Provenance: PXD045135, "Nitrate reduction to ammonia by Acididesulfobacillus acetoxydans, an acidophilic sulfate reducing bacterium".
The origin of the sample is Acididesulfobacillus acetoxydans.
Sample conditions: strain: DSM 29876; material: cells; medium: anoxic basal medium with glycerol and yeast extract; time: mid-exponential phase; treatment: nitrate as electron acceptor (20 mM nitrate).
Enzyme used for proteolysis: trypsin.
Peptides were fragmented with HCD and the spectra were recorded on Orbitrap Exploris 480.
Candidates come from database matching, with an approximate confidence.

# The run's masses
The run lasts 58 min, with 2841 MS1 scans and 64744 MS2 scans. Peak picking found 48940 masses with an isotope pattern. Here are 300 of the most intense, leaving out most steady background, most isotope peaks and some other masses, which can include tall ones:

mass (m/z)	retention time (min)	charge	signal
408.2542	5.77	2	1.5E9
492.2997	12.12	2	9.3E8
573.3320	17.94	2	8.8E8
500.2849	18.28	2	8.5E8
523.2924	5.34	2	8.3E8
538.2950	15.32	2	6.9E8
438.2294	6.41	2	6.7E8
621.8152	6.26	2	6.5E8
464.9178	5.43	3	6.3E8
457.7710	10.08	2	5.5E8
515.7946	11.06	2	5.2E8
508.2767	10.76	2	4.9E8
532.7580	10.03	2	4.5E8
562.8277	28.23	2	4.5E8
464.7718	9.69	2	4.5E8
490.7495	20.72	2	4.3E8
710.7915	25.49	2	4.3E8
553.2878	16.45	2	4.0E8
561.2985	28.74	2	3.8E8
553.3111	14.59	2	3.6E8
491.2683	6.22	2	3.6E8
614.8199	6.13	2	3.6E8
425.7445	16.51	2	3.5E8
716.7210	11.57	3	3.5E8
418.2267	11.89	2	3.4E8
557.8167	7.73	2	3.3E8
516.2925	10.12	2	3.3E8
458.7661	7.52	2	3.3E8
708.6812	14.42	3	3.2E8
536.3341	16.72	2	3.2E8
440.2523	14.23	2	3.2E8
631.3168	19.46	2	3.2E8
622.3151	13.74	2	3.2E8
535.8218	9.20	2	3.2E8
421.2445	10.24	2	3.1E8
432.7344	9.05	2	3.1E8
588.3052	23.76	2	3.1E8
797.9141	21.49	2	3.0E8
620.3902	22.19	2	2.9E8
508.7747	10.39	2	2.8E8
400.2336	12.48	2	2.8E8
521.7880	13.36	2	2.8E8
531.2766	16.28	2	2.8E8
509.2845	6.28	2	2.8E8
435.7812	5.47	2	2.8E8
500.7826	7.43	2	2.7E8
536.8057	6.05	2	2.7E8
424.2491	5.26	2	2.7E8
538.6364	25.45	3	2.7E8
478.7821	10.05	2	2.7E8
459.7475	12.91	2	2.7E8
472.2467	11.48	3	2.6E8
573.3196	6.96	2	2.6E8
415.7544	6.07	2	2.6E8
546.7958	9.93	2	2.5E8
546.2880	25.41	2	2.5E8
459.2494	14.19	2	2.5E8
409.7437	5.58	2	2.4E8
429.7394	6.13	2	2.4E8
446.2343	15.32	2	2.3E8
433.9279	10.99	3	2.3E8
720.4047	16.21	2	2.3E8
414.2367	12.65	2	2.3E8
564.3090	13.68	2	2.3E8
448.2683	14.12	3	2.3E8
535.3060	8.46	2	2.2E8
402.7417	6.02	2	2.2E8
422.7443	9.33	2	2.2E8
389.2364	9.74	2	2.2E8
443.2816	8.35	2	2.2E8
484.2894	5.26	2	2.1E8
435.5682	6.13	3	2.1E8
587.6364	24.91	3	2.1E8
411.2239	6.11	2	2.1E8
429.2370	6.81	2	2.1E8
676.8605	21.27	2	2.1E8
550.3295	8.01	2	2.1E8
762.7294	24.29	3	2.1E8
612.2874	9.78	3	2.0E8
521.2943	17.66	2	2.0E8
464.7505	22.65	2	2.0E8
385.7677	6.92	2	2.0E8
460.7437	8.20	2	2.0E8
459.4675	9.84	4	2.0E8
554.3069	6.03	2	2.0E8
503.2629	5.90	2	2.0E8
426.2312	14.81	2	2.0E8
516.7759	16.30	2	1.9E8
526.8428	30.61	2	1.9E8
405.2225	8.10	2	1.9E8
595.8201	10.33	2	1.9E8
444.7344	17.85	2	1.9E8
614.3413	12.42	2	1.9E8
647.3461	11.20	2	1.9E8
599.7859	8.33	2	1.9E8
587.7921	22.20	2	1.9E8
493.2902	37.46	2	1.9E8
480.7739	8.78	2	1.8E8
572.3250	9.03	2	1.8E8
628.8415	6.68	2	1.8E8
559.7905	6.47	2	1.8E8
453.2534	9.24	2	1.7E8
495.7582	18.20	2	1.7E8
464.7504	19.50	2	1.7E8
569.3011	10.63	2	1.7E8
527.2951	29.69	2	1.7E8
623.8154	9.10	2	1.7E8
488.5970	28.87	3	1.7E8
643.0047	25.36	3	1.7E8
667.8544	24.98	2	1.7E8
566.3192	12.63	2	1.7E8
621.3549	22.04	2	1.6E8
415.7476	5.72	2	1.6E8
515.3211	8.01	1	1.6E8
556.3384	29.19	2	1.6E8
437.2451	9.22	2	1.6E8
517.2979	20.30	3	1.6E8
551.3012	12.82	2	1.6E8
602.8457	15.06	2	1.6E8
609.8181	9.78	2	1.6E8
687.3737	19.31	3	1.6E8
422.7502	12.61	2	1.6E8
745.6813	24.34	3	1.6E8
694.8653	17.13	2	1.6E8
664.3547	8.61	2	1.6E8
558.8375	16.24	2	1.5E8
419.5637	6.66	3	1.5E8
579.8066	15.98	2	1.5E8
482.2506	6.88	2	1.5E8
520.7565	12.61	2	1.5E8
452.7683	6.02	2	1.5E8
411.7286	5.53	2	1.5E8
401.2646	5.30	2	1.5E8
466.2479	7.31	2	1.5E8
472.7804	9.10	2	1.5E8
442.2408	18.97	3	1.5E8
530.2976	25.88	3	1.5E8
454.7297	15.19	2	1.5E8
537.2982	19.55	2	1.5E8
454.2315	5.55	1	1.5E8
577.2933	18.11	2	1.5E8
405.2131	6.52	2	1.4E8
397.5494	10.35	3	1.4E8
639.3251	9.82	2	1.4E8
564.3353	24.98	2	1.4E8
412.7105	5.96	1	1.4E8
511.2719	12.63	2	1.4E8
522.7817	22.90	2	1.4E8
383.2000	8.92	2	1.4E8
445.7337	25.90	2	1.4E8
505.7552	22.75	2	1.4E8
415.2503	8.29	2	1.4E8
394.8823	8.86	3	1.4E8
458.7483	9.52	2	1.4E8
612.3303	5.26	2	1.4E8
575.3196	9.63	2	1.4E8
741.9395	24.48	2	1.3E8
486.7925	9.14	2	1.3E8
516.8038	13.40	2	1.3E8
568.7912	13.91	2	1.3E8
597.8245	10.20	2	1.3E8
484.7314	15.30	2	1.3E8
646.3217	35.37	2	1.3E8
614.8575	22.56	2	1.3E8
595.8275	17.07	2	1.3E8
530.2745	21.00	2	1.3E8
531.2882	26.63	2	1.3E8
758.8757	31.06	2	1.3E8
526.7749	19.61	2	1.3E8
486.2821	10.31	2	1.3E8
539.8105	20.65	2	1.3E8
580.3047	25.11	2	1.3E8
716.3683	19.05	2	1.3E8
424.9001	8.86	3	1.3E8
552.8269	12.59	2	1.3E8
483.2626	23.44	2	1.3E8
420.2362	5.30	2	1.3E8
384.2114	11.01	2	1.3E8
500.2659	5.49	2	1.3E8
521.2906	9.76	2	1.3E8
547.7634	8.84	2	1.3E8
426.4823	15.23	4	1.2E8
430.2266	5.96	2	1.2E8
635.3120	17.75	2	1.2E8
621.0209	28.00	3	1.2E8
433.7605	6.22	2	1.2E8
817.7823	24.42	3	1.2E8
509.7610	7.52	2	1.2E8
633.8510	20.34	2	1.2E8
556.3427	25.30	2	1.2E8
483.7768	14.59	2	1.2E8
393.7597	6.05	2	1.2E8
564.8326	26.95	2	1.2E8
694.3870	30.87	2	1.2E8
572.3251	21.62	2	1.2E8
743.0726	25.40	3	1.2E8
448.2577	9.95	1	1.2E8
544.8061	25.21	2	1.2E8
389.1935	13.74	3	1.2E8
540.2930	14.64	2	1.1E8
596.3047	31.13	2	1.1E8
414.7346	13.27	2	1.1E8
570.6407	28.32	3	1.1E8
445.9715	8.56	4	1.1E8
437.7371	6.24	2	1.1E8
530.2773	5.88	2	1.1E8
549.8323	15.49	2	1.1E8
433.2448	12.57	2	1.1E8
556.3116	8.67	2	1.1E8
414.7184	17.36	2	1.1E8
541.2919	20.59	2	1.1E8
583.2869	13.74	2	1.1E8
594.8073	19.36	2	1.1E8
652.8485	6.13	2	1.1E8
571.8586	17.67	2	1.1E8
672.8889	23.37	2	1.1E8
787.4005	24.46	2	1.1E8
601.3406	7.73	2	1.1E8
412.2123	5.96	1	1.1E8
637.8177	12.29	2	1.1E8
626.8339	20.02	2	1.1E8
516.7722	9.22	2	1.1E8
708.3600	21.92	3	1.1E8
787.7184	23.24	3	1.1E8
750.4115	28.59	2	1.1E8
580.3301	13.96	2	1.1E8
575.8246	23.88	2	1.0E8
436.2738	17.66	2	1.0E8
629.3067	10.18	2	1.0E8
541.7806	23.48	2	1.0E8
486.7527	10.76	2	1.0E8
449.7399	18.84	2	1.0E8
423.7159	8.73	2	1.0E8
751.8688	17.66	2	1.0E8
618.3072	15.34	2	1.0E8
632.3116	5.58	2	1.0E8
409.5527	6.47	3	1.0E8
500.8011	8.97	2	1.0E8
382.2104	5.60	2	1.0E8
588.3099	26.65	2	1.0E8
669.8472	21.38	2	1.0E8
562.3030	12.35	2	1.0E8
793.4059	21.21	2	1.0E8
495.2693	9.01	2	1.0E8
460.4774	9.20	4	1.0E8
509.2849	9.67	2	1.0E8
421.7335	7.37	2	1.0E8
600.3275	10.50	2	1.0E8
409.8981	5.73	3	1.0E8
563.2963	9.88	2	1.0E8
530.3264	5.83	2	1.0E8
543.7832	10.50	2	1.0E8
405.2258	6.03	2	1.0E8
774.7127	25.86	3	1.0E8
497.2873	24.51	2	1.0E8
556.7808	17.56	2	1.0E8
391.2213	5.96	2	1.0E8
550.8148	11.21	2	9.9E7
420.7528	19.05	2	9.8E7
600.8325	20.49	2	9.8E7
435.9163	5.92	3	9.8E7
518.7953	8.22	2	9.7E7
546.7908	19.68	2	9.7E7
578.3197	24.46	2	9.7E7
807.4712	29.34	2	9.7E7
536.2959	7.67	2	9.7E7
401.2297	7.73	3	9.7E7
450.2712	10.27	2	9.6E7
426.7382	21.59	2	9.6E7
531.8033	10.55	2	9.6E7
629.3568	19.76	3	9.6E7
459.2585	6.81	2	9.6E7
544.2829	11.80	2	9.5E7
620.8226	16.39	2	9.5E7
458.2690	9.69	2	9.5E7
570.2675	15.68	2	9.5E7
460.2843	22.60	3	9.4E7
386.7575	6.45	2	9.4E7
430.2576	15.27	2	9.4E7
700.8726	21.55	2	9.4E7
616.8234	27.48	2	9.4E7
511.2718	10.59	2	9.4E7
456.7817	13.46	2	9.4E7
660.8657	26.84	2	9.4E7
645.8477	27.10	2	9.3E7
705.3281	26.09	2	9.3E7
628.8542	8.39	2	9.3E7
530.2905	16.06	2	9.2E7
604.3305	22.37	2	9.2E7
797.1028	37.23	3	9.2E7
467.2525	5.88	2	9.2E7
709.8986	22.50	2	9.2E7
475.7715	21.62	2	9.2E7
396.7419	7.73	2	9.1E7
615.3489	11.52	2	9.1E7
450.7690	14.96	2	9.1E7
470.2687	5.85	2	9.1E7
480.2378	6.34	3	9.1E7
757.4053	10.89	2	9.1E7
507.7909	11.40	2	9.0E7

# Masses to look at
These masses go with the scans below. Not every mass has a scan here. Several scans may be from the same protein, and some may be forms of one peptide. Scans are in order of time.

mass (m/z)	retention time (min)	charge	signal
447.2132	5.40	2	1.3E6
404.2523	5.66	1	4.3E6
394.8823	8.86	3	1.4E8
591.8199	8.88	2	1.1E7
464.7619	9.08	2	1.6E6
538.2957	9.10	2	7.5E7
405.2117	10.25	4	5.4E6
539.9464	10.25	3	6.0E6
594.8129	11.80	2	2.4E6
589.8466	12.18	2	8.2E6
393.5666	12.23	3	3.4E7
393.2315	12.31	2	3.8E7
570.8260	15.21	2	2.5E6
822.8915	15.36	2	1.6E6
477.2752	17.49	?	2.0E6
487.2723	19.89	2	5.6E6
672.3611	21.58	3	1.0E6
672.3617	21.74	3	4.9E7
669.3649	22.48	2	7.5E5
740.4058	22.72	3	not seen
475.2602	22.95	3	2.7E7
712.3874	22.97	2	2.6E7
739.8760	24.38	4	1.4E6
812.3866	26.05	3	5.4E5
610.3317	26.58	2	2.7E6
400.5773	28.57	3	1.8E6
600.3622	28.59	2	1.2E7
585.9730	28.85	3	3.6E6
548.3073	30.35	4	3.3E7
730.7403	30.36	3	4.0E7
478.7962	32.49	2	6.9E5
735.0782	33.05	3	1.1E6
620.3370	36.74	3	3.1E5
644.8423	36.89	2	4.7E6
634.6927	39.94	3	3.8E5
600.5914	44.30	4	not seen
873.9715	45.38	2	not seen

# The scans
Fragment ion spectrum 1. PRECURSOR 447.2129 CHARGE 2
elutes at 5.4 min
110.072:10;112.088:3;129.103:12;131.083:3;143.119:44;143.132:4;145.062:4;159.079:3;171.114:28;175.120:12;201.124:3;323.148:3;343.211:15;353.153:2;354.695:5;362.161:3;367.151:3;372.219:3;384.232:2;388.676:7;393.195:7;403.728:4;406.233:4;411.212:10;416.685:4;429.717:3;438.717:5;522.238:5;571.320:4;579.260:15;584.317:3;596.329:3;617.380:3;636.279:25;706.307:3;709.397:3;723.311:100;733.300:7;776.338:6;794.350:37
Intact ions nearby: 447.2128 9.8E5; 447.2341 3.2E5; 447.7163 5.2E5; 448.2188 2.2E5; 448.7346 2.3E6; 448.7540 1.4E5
Fragment assignments: 112.088 imm R-17; 131.083 internal-AS-28; 143.119 a2; 145.062 internal-SG; 159.079 internal-AS; 171.114 b2; 175.120 y1; 353.153 y7-18^2; 362.161 y7^2; 388.676 y8-18^2; 393.195 y3; 522.238 y4; 579.260 y5; 636.279 y6; 723.311 y7; 776.338 y8-18; 794.350 y8
ID: VASGGEMSR (0.99)
Source protein: DNA repair protein RecN (DEACI_2525, A0A8S0XY97)

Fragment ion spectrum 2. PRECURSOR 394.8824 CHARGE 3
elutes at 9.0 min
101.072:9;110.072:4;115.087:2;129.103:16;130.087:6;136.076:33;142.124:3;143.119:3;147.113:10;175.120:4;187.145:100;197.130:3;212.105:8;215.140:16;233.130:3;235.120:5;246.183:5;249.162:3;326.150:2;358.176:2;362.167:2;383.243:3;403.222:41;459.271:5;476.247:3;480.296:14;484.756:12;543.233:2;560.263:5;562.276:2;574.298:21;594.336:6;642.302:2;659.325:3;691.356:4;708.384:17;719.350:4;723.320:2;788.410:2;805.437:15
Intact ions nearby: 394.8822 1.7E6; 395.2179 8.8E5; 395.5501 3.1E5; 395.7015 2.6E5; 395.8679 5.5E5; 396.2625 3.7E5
Fragment assignments: 110.072 imm H; 129.103 y1-18; 130.087 y1-17; 136.076 imm Y; 147.113 y1; 187.145 a2; 197.130 b2-18; 212.105 internal-PN; 215.140 b2; 235.120 internal-PH; 246.183 y2; 326.150 internal-PNN; 383.243 y3; 403.222 y7^2; 480.296 y4; 484.756 y8^2; 560.263 internal-PNNPH; 594.336 y5; 659.325 internal-PNNPHV; 691.356 y6-17; 708.384 y6; 788.410 y7-17; 805.437 y7
ID: TIYPNNPHVK (0.99)
Source protein: Sulfite reductase (NADPH) (DEACI_4027, A0A8S0WRB9)

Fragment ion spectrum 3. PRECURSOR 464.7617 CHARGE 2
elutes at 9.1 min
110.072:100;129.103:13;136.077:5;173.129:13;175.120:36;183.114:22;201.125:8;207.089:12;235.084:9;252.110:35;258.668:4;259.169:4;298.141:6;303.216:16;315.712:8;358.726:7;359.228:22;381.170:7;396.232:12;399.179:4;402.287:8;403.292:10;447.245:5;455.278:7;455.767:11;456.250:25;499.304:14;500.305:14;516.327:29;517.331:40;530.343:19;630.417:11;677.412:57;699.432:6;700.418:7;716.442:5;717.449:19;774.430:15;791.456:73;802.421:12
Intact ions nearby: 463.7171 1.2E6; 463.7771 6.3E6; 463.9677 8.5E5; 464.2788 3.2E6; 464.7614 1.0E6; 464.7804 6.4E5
Fragment assignments: none
ID: not identified

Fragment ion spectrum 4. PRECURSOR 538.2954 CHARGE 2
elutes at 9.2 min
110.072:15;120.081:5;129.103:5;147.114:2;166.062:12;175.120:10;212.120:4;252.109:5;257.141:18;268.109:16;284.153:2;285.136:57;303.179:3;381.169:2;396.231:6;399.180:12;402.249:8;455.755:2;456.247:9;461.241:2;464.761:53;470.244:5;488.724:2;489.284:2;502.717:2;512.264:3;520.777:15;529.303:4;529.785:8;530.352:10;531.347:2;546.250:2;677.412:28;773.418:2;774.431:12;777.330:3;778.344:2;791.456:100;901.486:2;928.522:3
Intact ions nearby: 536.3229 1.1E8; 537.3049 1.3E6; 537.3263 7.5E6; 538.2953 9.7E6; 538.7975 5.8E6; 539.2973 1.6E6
Fragment assignments: 110.072 imm H; 120.081 imm F; 175.120 y1; 252.109 internal-HN; 257.141 a2; 285.136 b2; 303.179 y2; 381.169 b3-18; 396.231 y6^2; 399.180 b3; 402.249 y3; 456.247 y7-17^2; 464.761 y7^2; 489.284 internal-NFKV; 529.785 parent-17^2; 546.250 b4; 677.412 y5; 773.418 b6; 774.431 y6-17; 791.456 y6; 928.522 y7
ID: FHNFKVQR (0.99)
Source protein: Sulfite reductase (NADPH) (DEACI_4027, A0A8S0WRB9)

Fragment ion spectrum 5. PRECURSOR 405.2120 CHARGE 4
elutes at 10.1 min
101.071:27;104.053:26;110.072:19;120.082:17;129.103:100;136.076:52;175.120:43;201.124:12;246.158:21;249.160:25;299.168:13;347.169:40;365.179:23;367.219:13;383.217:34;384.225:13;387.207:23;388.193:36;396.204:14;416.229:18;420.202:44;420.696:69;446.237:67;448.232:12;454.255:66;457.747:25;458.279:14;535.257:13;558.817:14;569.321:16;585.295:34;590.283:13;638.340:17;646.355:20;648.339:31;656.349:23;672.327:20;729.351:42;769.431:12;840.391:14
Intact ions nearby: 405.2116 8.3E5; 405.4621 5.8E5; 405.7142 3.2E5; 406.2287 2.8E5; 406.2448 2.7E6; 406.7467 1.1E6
Fragment assignments: 101.071 imm Q; 104.053 imm M; 110.072 imm H; 136.076 imm Y; 175.120 y1; 246.158 y2; 249.160 a2; 365.179 y7^2; 383.217 y3; 420.202 y8-18^2; 420.696 y8-17^2; 454.255 y4; 535.257 internal-YKQD; 585.295 y5; 648.339 b5; 672.327 y6; 729.351 y7; 840.391 y8-17
ID: LYKQDIQGSMAHAR (0.99)
Source protein: Argininosuccinate lyase (argH, A0A8S0WM05)

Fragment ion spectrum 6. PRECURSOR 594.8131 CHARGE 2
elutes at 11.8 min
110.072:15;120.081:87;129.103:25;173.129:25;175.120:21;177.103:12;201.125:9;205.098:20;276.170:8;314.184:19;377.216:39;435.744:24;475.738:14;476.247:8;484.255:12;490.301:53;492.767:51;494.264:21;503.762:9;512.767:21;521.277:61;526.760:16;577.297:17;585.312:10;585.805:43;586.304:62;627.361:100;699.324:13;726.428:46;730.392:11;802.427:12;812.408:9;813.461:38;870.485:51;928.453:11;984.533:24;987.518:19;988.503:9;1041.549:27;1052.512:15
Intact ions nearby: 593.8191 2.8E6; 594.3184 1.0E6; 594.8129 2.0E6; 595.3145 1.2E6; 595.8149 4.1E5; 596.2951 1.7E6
Fragment assignments: 110.072 imm H; 120.081 imm F; 175.120 y1; 177.103 a2; 205.098 b2; 276.170 y2; 314.184 y5^2; 377.216 y3; 435.744 y8^2; 484.255 y9-17^2; 490.301 y4; 492.767 y9^2; 512.767 y10-17^2; 521.277 y10^2; 585.805 parent-18^2; 586.304 parent-17^2; 627.361 y5; 699.324 b7; 726.428 y6; 812.408 b8; 813.461 y7; 870.485 y8; 984.533 y9; 1041.549 y10
ID: FGNGSVHLTTR (0.99)
Source protein: Sulfite reductase (NADPH) (DEACI_4027, A0A8S0WRB9)

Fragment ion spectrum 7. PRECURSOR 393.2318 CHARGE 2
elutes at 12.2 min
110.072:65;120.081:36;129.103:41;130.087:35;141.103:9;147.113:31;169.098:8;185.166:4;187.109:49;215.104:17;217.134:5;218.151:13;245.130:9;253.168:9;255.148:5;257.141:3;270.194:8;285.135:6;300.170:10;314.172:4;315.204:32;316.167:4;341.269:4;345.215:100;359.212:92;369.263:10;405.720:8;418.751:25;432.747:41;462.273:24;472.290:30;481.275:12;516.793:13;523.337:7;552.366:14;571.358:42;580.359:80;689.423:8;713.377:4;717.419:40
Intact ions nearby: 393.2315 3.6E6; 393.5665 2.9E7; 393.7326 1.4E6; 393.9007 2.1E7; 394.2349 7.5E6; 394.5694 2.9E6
Fragment assignments: 187.109 a2; 215.104 b2; 255.148 y2-17; 314.172 b3; 472.290 y4; 571.358 y5
ID: DVVLSPR (0.75)
Source protein: Sulfite reductase (NADPH) (DEACI_4027, A0A8S0WRB9), if the peptide is right
Probable second peptide in the scan: IRVPGGHFPAK/3 at m/z 393.57, with 147.113 y1; 218.151 y2; 270.194 b2; 315.204 y3; 369.263 b3; 462.273 y4; 523.337 b5; 580.359 b6; 713.377 y7; 717.419 b7

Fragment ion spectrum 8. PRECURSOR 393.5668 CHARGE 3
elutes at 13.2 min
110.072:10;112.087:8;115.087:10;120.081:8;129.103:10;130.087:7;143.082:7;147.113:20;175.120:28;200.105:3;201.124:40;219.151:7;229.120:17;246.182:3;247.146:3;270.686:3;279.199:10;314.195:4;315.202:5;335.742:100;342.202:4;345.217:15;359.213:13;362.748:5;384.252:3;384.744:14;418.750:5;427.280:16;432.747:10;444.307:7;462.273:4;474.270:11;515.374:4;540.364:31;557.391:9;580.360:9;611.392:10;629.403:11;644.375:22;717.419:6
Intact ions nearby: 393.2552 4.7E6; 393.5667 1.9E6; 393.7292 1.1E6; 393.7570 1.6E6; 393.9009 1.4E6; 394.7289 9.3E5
Fragment assignments: 110.072 imm H; 112.087 imm R-17; 120.081 imm F; 129.103 y1-18; 130.087 y1-17; 147.113 y1; 201.124 y2-17; 315.202 y3; 359.213 b7^2; 432.747 b8^2; 462.273 y4; 580.360 b6; 717.419 b7
ID: IRVPGGHFPAK (0.90)
Source protein: Sulfite reductase (NADPH) (DEACI_4027, A0A8S0WRB9)

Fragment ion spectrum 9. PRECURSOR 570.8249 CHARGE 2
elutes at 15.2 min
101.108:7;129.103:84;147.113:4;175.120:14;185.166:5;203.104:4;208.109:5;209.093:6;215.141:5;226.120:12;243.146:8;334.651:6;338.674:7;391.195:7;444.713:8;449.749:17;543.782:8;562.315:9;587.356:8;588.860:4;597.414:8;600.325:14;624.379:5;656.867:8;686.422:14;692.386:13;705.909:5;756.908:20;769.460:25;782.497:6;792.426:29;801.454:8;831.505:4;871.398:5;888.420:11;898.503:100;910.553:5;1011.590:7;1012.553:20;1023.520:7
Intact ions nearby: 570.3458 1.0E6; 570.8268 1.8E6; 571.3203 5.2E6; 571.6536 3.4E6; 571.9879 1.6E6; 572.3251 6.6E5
Fragment assignments: 101.108 a1; 175.120 y1; 226.120 b2-17; 243.146 b2; 449.749 y8^2; 562.315 parent-17^2; 587.356 y5; 686.422 y6; 801.454 y7; 898.503 y8; 1012.553 y9
ID: KNPDVAELVR (0.99)
Source protein: Argininosuccinate lyase (argH, A0A8S0WM05)

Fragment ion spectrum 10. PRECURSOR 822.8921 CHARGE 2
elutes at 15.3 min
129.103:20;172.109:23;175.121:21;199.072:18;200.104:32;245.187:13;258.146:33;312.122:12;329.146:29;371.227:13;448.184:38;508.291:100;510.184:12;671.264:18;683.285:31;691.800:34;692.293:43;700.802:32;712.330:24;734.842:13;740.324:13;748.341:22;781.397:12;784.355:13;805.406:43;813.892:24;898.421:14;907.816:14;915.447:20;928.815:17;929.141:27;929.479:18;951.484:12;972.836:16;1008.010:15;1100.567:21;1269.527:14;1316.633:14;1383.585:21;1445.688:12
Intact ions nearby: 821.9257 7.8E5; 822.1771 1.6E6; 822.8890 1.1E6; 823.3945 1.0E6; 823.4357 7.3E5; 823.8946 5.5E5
Fragment assignments: 172.109 a2; 200.104 b2; 245.187 y2; 312.122 b3-17; 329.146 b3; 671.264 internal-PESENN; 691.800 b13-18^2; 692.293 b13-17^2; 700.802 b13^2; 712.330 b7-18; 748.341 b14-18^2; 813.892 parent-18^2; 898.421 y8-17; 915.447 y8; 1100.567 y10; 1269.527 b12-17; 1316.633 y12; 1383.585 b13-17; 1445.688 y13
ID: QAESEGKPESENNLI (0.90)
Source protein: DNA repair protein RecN (DEACI_2525, A0A8S0XY97)

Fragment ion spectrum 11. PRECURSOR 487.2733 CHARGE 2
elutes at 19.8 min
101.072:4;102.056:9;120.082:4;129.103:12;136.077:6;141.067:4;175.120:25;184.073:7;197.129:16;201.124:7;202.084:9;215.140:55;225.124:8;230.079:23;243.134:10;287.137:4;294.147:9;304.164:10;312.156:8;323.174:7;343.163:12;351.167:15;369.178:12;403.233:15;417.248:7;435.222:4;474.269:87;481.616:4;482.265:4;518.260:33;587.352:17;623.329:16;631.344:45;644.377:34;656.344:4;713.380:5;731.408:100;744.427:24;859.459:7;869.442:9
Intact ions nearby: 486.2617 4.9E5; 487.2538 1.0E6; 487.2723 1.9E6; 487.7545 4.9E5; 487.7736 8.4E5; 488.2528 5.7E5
Fragment assignments: 102.056 a1; 175.120 y1; 201.124 internal-LS; 215.140 a2; 225.124 b2-18; 243.134 b2; 287.137 y2-17; 304.164 y2; 312.156 b3-18; 369.178 b4-18; 417.248 y3; 474.269 y4; 482.265 b5-18; 587.352 y5; 644.377 y6; 731.408 y7
ID: ELSGLGLER (0.99)
Source protein: DNA repair protein RecN (DEACI_2525, A0A8S0XY97)
Probable second peptide in the scan: NDLLDVER/2 at m/z 487.25, with 230.079 b2; 343.163 b3; 403.233 y3; 518.260 y4; 631.344 y5; 744.427 y6; 859.459 y7

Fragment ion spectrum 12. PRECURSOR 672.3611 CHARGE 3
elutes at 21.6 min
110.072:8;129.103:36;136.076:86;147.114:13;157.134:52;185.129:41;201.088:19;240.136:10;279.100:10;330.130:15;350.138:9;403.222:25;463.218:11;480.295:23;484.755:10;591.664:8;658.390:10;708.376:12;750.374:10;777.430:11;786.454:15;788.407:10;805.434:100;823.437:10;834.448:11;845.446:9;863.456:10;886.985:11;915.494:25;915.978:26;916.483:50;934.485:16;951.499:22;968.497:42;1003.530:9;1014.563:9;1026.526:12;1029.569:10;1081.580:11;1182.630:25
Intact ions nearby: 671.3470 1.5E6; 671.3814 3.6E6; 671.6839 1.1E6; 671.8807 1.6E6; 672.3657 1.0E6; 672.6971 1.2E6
Compared with scan 2, this peptide measures about 832.44 Da heavier. Shared peaks include that scan's y1, y4, y6, y7, y7^2 and y8^2.
Fragment assignments: 110.072 imm H; 129.103 y1-18; 136.076 imm Y; 147.114 y1; 157.134 a2; 185.129 b2; 279.100 internal-YD; 350.138 internal-AYD; 403.222 y7^2; 463.218 b4; 480.295 y4; 484.755 y8^2; 708.376 y6; 788.407 y7-17; 805.434 y7; 834.448 y14^2; 915.978 y15^2; 916.483 b8-18; 934.485 b8; 951.499 y16^2; 968.497 y8; 1029.569 b9-18; 1081.580 y9; 1182.630 y10
ID: LAYDIEKTIYPNNPHVK (0.99)
Source protein: Sulfite reductase (NADPH) (DEACI_4027, A0A8S0WRB9)
Probable second peptide in the scan: AEEVEQAVELAR/2 at m/z 672.35, with 201.088 b2; 330.130 b3; 658.390 y6; 786.454 y7; 915.494 y8; 1014.563 y9

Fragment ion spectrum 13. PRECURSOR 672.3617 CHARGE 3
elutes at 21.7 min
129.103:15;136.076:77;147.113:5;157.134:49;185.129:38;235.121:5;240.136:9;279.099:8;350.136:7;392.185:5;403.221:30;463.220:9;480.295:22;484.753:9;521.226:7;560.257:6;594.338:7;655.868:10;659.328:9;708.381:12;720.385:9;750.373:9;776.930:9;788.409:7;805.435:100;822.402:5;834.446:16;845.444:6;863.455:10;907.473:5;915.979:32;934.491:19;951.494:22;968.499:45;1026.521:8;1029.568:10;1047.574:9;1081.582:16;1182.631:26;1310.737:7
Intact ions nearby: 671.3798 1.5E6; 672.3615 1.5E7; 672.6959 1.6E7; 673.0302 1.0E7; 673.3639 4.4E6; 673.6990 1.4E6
Same precursor as scan 12 and at about the same time. Recurring here: that scan's y7^2, y8, y8^2, y9, y10, y14^2, y15^2 and y16^2.
Fragment assignments: 129.103 y1-18; 136.076 imm Y; 147.113 y1; 157.134 a2; 185.129 b2; 235.121 internal-PH; 279.099 internal-YD; 350.136 internal-AYD; 392.185 internal-YDI; 403.221 y7^2; 463.220 b4; 480.295 y4; 484.753 y8^2; 521.226 internal-YDIE; 560.257 internal-PNNPH; 594.338 y5; 655.868 y11^2; 659.328 internal-PNNPHV; 708.381 y6; 720.385 y12^2; 776.930 y13^2; 788.409 y7-17; 805.435 y7; 834.446 y14^2; 915.979 y15^2; 934.491 b8; 951.494 y16^2; 968.499 y8; 1029.568 b9-18; 1047.574 b9; 1081.582 y9; 1182.631 y10; 1310.737 y11
ID: LAYDIEKTIYPNNPHVK (0.99)
Source protein: Sulfite reductase (NADPH) (DEACI_4027, A0A8S0WRB9)

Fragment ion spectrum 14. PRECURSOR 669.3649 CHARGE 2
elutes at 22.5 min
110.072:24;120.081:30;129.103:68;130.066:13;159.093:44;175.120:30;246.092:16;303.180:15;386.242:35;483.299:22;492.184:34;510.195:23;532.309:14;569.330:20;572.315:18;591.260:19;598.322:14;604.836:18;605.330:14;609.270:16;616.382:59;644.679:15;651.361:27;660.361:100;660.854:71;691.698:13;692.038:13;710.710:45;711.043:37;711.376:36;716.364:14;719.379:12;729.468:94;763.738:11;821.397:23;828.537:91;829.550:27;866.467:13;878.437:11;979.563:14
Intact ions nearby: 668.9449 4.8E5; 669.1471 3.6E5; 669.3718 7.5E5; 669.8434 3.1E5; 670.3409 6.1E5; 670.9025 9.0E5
Fragment assignments: 110.072 imm H; 175.120 y1; 569.330 y4; 660.361 parent-18^2; 660.854 parent-17^2
ID: KYHVSPGRTHR (0.40)
Source protein: ATP-dependent Lon protease (DEACI_1608, A0A8S0Y4Y5), if the peptide is right

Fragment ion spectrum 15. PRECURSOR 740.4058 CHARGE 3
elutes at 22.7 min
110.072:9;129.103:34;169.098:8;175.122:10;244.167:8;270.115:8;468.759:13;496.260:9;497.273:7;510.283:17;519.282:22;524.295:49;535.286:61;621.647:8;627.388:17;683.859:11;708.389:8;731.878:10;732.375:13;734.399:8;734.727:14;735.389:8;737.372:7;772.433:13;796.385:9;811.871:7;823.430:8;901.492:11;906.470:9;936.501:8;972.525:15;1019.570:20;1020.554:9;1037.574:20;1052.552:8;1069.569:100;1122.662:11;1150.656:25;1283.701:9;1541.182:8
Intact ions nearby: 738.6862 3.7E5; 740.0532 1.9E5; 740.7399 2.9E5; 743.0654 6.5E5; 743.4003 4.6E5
Fragment assignments: none
ID: not identified

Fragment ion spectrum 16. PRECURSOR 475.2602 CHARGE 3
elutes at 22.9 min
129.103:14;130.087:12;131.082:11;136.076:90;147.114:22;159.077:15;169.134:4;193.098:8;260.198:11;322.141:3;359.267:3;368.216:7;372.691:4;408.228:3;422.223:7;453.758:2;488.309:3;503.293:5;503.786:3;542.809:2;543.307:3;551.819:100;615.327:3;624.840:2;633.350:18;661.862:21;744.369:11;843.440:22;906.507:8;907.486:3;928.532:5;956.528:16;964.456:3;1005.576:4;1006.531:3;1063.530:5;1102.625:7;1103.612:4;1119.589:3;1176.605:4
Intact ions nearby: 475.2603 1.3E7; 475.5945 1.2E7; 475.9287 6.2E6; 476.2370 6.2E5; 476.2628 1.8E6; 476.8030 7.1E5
Fragment assignments: 129.103 y1-18; 130.087 y1-17; 131.082 a2; 136.076 imm Y; 147.114 y1; 159.077 b2; 260.198 y2; 322.141 b3; 359.267 y3; 368.216 y9^3; 453.758 y7^2; 488.309 y4; 503.293 y8^2; 542.809 y9-18^2; 543.307 y9-17^2; 551.819 y9^2; 615.327 internal-PVFRD; 624.840 y10-17^2; 633.350 y10^2; 661.862 y11^2; 744.369 internal-PVFRDE; 906.507 y7; 1005.576 y8; 1102.625 y9
ID: TGYPVFRDEVLK (0.99)
Source protein: Sulfite reductase (NADPH) (DEACI_4027, A0A8S0WRB9)

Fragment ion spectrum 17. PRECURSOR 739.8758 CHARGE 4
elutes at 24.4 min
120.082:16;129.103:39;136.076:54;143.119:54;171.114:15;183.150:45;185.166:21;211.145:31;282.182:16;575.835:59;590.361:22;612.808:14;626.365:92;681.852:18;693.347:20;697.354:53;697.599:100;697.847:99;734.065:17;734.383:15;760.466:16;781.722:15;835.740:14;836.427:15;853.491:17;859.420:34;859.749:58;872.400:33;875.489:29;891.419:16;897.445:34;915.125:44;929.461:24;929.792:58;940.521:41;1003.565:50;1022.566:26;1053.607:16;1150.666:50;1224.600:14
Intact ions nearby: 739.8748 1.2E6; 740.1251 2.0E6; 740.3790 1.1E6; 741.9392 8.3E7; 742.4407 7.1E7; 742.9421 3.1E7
Fragment assignments: 120.082 imm F; 129.103 y1-18; 136.076 imm Y; 143.119 a2; 171.114 b2; 282.182 internal-PLA; 590.361 y5; 697.354 y24^4; 697.599 y24^4 isotope; 697.847 y24^4 2nd isotope; 760.466 y7; 835.740 y21^3; 859.420 y22^3; 859.749 y22^3 isotope; 875.489 y8; 929.461 y24^3; 929.792 y24^3 isotope; 1022.566 y9
ID: GLPLAYNKDM(ox)QEDKESVFDAVDTVKK (0.90)
Source protein: Argininosuccinate lyase (argH, A0A8S0WM05)

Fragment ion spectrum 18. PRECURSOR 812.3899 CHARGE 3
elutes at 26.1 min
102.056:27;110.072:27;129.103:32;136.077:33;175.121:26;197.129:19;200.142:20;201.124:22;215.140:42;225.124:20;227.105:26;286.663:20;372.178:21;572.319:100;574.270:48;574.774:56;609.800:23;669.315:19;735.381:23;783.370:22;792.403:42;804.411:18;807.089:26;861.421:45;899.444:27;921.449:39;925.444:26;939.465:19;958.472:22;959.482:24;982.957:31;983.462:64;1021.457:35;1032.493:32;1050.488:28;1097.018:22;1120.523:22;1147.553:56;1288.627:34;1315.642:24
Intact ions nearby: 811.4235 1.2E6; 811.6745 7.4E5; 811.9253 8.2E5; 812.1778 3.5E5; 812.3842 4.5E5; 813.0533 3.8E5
Fragment assignments: 102.056 a1; 136.077 imm Y; 175.121 y1; 197.129 internal-VP; 215.140 a2; 225.124 b2-18; 227.105 internal-PE; 286.663 y6^2; 372.178 b3; 572.319 y6; 574.270 y11^2; 574.774 y11^2 isotope; 609.800 y12^2; 735.381 y7; 783.370 y15^2; 792.403 y8; 861.421 y17^2; 921.449 y9; 925.444 y18^2; 982.957 y19^2; 983.462 y19^2 isotope; 1021.457 b9; 1032.493 y20^2; 1050.488 y10; 1097.018 y21^2; 1120.523 b10; 1147.553 y11; 1288.627 b12; 1315.642 y13
ID: ELEVDQGVEVPAPEEGYPAAGTR with a sodium ion in place of a proton (+21.982 Da) (unlocalised) (0.90)
Source protein: Sulfite reductase (NADPH) (DEACI_4027, A0A8S0WRB9)

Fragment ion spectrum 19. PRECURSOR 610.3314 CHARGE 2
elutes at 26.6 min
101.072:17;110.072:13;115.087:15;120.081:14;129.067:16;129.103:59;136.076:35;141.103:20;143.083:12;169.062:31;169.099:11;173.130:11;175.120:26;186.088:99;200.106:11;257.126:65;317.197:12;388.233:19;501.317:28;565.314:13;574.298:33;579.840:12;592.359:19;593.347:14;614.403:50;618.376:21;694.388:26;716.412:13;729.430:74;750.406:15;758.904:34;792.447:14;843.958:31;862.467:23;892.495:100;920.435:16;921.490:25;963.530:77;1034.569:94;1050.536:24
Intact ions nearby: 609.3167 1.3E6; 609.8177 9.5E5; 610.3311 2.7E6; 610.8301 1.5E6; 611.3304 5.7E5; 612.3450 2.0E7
Fragment assignments: 101.072 imm Q; 115.087 internal-AA-28; 136.076 imm Y; 143.083 internal-AA; 169.062 b2-17; 175.120 y1; 186.088 b2; 200.106 internal-QA; 257.126 b3; 317.197 y3; 388.233 y4; 501.317 y5; 614.403 y6; 729.430 y7; 892.495 y8; 963.530 y9; 1034.569 y10
ID: GQAAYDLLAAAR (0.99)
Source protein: DNA repair protein RecN (DEACI_2525, A0A8S0XY97)

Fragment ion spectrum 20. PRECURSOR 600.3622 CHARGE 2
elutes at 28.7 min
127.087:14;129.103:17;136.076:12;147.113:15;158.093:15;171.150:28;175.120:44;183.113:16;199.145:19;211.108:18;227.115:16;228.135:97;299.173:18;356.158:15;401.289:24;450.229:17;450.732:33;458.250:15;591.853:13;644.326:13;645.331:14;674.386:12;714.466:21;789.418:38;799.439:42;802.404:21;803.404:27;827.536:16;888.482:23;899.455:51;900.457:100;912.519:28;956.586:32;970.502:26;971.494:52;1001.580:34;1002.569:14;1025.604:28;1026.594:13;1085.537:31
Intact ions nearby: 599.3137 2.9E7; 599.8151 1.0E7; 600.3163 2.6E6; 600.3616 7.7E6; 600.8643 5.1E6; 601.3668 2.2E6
Fragment assignments: 158.093 y1-17; 175.120 y1; 227.115 b2-17; 356.158 b3-17; 401.289 y3; 591.853 parent-17^2; 799.439 b7; 827.536 y7; 912.519 b8; 956.586 y8; 1025.604 b9
ID: SREILAELLR (0.99)
Source protein: Argininosuccinate lyase (argH, A0A8S0WM05)

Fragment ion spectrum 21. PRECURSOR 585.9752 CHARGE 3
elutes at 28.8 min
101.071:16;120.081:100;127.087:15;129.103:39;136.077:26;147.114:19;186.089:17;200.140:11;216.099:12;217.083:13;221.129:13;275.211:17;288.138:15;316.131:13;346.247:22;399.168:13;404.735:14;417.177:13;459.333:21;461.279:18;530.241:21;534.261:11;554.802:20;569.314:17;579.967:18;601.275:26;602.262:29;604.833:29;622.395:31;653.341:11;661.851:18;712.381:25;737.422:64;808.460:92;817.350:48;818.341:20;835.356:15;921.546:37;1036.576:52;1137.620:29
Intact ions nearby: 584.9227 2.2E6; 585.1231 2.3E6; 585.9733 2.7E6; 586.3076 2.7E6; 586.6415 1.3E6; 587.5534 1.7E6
Fragment assignments: 101.071 a1; 120.081 imm F; 129.103 y1-18; 136.077 imm Y; 147.114 y1; 186.089 b2; 200.140 internal-AK; 216.099 internal-TN; 217.083 internal-TD; 275.211 y2; 316.131 b3-17; 346.247 y3; 404.735 y7^2; 417.177 b4-17; 459.333 y4; 461.279 y8^2; 530.241 b5-18; 569.314 y10^2; 579.967 parent-18^3; 601.275 b6-18; 602.262 b6-17; 604.833 y11^2; 622.395 y5; 653.341 y12-17^2; 661.851 y12^2; 712.381 y13^2; 737.422 y6; 808.460 y7; 817.350 b8-18; 818.341 b8-17; 835.356 b8; 921.546 y8; 1036.576 y9; 1137.620 y10
ID: QGFTNATDLADYLAKK (0.99)
Source protein: Argininosuccinate lyase (argH, A0A8S0WM05)

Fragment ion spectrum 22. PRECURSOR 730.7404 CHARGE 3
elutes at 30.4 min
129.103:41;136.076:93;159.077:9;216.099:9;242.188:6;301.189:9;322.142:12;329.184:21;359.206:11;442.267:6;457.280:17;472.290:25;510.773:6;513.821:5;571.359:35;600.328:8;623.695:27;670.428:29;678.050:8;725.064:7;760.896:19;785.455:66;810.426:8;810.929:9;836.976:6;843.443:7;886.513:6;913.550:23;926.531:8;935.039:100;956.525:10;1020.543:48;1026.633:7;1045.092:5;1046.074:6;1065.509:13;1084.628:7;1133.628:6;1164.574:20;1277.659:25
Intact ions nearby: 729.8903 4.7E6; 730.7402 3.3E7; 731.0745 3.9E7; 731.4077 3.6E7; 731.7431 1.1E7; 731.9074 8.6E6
Compared with scan 16, the neutral mass is about 766.44 Da heavier. Recurring here: scan 16's b2 and b3. Moved by the same mass, divided by the ion's charge: that scan's y1 to 913.550 (y8 here), y2 to 1026.633 (y9 here), y7^2 to 836.976 (y14^2 here), y8^2 to 886.513 (y15^2 here), y9^2 to 935.039 (y16^2 here).
Fragment assignments: 136.076 imm Y; 159.077 b2; 242.188 internal-LK; 322.142 b3; 359.206 y3; 442.267 internal-KDVV; 457.280 y8^2; 472.290 y4; 513.821 y9^2; 571.359 y5; 623.695 y16^3; 670.428 y6; 678.050 y17^3; 725.064 parent-17^3; 760.896 b13^2; 785.455 y7; 810.426 b14^2; 810.929 b14^2 isotope; 836.976 y14^2; 886.513 y15^2; 913.550 y8; 926.531 y16-17^2; 935.039 y16^2; 1026.633 y9; 1065.509 b9; 1164.574 b10; 1277.659 b11
ID: TGYPVFRDEVLKDVVLSPR (0.99)
Source protein: Sulfite reductase (NADPH) (DEACI_4027, A0A8S0WRB9)

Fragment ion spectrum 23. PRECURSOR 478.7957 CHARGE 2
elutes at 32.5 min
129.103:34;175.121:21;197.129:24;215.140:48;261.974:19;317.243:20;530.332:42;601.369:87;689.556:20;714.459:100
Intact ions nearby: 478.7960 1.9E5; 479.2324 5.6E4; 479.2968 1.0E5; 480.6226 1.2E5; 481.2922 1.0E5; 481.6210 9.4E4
Fragment assignments: 175.121 y1; 215.140 a2; 530.332 y4; 601.369 y5; 714.459 y6
ID: EILAELLR (0.99)
Source protein: Argininosuccinate lyase (argH, A0A8S0WM05)

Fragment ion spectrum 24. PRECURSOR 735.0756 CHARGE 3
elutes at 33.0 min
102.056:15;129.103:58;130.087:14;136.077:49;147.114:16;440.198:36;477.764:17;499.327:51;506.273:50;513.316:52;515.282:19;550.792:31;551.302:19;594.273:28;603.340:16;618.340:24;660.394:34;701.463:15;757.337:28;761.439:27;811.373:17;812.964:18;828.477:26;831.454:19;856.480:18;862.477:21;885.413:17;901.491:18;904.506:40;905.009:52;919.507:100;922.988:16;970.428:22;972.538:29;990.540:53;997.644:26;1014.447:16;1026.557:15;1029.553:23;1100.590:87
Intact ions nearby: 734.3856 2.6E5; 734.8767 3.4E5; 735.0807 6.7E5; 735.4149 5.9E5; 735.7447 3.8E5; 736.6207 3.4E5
Fragment assignments: 477.764 b9-18^2; 506.273 b10-18^2; 513.316 y4; 515.282 b10^2; 550.792 b11^2; 618.340 b5; 660.394 y5; 761.439 y6; 828.477 b7; 862.477 y7; 901.491 y8-18; 919.507 y8; 972.538 b9; 990.540 y9; 1029.553 b10; 1100.590 b11
ID: RLNFSPLGSGALAGTTFPLQR (0.99)
Source protein: Argininosuccinate lyase (argH, A0A8S0WM05)

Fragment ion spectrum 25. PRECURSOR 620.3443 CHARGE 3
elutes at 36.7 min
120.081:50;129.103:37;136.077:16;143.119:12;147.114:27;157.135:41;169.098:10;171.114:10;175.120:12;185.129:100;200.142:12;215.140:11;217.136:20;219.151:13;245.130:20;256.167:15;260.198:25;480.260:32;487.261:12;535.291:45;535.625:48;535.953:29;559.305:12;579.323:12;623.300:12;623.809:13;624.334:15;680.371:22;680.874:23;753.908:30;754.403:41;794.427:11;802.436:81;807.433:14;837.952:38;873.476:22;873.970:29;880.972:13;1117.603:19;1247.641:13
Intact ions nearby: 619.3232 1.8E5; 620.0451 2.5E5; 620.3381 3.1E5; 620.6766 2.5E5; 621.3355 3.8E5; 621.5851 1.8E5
Fragment assignments: 120.081 imm F; 129.103 y1-18; 147.114 y1; 157.135 a2; 169.098 internal-AP; 185.129 b2; 217.136 internal-PF-28; 245.130 internal-PF; 256.167 b3; 260.198 y2; 487.261 internal-PFLE; 535.291 y13^3; 535.625 y13^3 isotope; 559.305 y9^2; 680.371 y11^2; 680.874 y11^2 isotope; 753.908 y12^2; 754.403 y12^2 isotope; 802.436 y13^2; 837.952 y14^2; 873.476 y15^2; 873.970 y15^2 isotope; 1117.603 y9
ID: LAAPFLEWADRETVLK (0.99)
Source protein: Sulfite reductase (NADPH) (DEACI_4027, A0A8S0WRB9)

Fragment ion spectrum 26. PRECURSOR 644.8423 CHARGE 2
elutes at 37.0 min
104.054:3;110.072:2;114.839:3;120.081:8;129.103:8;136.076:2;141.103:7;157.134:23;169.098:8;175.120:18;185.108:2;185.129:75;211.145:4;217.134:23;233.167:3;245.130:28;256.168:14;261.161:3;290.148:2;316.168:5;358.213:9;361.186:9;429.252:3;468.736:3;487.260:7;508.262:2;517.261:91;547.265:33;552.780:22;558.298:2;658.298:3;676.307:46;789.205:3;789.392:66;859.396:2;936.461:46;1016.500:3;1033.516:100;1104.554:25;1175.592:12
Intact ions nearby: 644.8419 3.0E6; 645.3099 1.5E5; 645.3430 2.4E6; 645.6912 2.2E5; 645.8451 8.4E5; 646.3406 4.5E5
Against scan 25, this peptide measures about 570.34 Da lighter. Shared peaks include scan 25's b2 and b3. Shifted by that mass, divided by the ion's charge: that scan's y9 to 547.265 (y4 here), y12^2 to 468.736 (y7^2 here), y13^2 to 517.261 (y8^2 here), y14^2 to 552.780 (y9^2 here).
Fragment assignments: 120.081 imm F; 141.103 internal-AP-28; 157.134 a2; 169.098 internal-AP; 175.120 y1; 185.129 b2; 217.134 internal-PF-28; 233.167 internal-FL-28; 245.130 internal-PF; 256.168 b3; 261.161 internal-FL; 290.148 y2; 316.168 internal-APF; 358.213 internal-PFL; 361.186 y3; 429.252 internal-APFL; 468.736 y7^2; 487.260 internal-PFLE; 508.262 y8-18^2; 517.261 y8^2; 547.265 y4; 552.780 y9^2; 658.298 y5-18; 676.307 y5; 789.392 y6; 936.461 y7; 1033.516 y8; 1104.554 y9; 1175.592 y10
ID: LAAPFLEWADR (0.99)
Source protein: Sulfite reductase (NADPH) (DEACI_4027, A0A8S0WRB9)

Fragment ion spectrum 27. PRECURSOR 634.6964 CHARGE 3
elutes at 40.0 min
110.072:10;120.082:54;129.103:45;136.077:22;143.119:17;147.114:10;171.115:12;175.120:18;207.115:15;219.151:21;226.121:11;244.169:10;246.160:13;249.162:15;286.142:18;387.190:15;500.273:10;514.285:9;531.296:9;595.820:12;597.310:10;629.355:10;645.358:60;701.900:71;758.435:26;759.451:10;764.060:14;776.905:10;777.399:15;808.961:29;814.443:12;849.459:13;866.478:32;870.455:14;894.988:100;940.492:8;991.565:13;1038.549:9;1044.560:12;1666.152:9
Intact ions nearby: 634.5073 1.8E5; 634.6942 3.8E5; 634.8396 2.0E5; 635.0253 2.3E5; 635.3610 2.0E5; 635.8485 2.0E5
Fragment assignments: 120.082 imm F; 143.119 a2; 171.115 b2; 175.120 y1; 246.160 y2; 286.142 b3; 387.190 b4; 500.273 b5; 531.296 y9^2; 595.820 y10^2; 645.358 y11^2; 701.900 y12^2; 758.435 y13^2; 808.961 y14^2; 866.478 y15^2; 894.988 y16^2; 1044.560 y9-17
ID: IGDTLLVEFGNRVLEAR (0.90)
Source protein: RQC P-site tRNA stabilizing factor (rqcP, A0A8S0WVV9)

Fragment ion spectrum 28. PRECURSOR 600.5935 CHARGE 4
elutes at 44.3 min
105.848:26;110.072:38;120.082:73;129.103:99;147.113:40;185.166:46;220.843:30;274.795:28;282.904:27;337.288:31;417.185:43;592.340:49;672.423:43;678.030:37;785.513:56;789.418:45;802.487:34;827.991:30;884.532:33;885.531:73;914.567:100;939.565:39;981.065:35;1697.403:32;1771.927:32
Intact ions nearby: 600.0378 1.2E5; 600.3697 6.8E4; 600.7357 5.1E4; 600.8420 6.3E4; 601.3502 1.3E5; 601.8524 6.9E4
Fragment assignments: none
ID: not identified

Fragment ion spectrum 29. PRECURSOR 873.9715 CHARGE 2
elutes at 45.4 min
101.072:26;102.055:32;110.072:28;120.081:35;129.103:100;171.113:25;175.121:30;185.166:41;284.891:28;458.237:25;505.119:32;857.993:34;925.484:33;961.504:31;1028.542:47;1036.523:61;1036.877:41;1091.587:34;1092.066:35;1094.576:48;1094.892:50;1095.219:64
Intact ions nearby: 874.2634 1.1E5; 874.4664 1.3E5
Fragment assignments: none
ID: unknown

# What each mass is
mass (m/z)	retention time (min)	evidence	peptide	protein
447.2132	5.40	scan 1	VASGGEMSR	DNA repair protein RecN (A0A8S0XY97)
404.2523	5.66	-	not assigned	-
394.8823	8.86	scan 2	TIYPNNPHVK	Sulfite reductase (NADPH) (A0A8S0WRB9)
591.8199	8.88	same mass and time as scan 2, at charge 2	TIYPNNPHVK	Sulfite reductase (NADPH) (A0A8S0WRB9)
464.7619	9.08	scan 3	not assigned	-
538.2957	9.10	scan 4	FHNFKVQR	Sulfite reductase (NADPH) (A0A8S0WRB9)
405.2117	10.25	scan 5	LYKQDIQGSMAHAR	argH
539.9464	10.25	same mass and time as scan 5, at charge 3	LYKQDIQGSMAHAR	argH
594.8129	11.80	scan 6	FGNGSVHLTTR	Sulfite reductase (NADPH) (A0A8S0WRB9)
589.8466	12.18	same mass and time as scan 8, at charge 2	IRVPGGHFPAK	Sulfite reductase (NADPH) (A0A8S0WRB9)
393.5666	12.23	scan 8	IRVPGGHFPAK	Sulfite reductase (NADPH) (A0A8S0WRB9)
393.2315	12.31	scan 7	DVVLSPR (uncertain)	Sulfite reductase (NADPH) (A0A8S0WRB9), if the peptide is right
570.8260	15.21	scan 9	KNPDVAELVR	argH
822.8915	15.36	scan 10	QAESEGKPESENNLI	DNA repair protein RecN (A0A8S0XY97)
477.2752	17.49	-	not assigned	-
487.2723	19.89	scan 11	ELSGLGLER	DNA repair protein RecN (A0A8S0XY97)
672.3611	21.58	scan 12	LAYDIEKTIYPNNPHVK	Sulfite reductase (NADPH) (A0A8S0WRB9)
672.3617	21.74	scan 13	LAYDIEKTIYPNNPHVK	Sulfite reductase (NADPH) (A0A8S0WRB9)
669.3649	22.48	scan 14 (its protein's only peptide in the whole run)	KYHVSPGRTHR (only a guess)	ATP-dependent Lon protease (A0A8S0Y4Y5), if the peptide is right (rests on one peptide)
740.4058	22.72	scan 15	not assigned	-
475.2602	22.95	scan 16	TGYPVFRDEVLK	Sulfite reductase (NADPH) (A0A8S0WRB9)
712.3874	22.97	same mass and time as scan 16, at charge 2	TGYPVFRDEVLK	Sulfite reductase (NADPH) (A0A8S0WRB9)
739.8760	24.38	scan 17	GLPLAYNKDM(ox)QEDKESVFDAVDTVKK	argH
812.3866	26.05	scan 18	ELEVDQGVEVPAPEEGYPAAGTR plus a sodium ion in place of a proton (+21.982 Da), site not determined	Sulfite reductase (NADPH) (A0A8S0WRB9)
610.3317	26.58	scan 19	GQAAYDLLAAAR	DNA repair protein RecN (A0A8S0XY97)
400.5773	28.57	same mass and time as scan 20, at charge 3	SREILAELLR	argH
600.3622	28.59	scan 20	SREILAELLR	argH
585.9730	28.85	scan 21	QGFTNATDLADYLAKK	argH
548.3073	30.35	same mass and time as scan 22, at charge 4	TGYPVFRDEVLKDVVLSPR	Sulfite reductase (NADPH) (A0A8S0WRB9)
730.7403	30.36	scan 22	TGYPVFRDEVLKDVVLSPR	Sulfite reductase (NADPH) (A0A8S0WRB9)
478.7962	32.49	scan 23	EILAELLR	argH
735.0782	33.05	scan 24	RLNFSPLGSGALAGTTFPLQR	argH
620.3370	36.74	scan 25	LAAPFLEWADRETVLK	Sulfite reductase (NADPH) (A0A8S0WRB9)
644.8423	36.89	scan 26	LAAPFLEWADR	Sulfite reductase (NADPH) (A0A8S0WRB9)
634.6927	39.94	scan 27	IGDTLLVEFGNRVLEAR	rqcP
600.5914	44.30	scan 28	not assigned	-
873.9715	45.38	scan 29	not assigned	-

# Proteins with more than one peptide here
- Scans 1, 10, 11 and 19: 4 peptides of DNA repair protein RecN (DEACI_2525, A0A8S0XY97). These scans cover residues 243-254, 385-393, 432-440 and 557-571 of its 571 residues.
- Scans 2, 4, 6, 8, 12, 13, 16, 18, 22, 25 and 26: 10 peptides of Sulfite reductase (NADPH) (DEACI_4027, A0A8S0WRB9). These scans cover residues 26-36, 48-58, 84-106, 127-143, 196-203, 245-260 and 289-307 of its 335 residues. Scan 7 may belong here too.
- Scans 5, 9, 17, 20, 21, 23 and 24: 7 peptides of Argininosuccinate lyase (argH, A0A8S0WM05). These scans cover residues 29-42, 188-208, 283-292, 311-336, 361-376 and 451-460 of its 460 residues.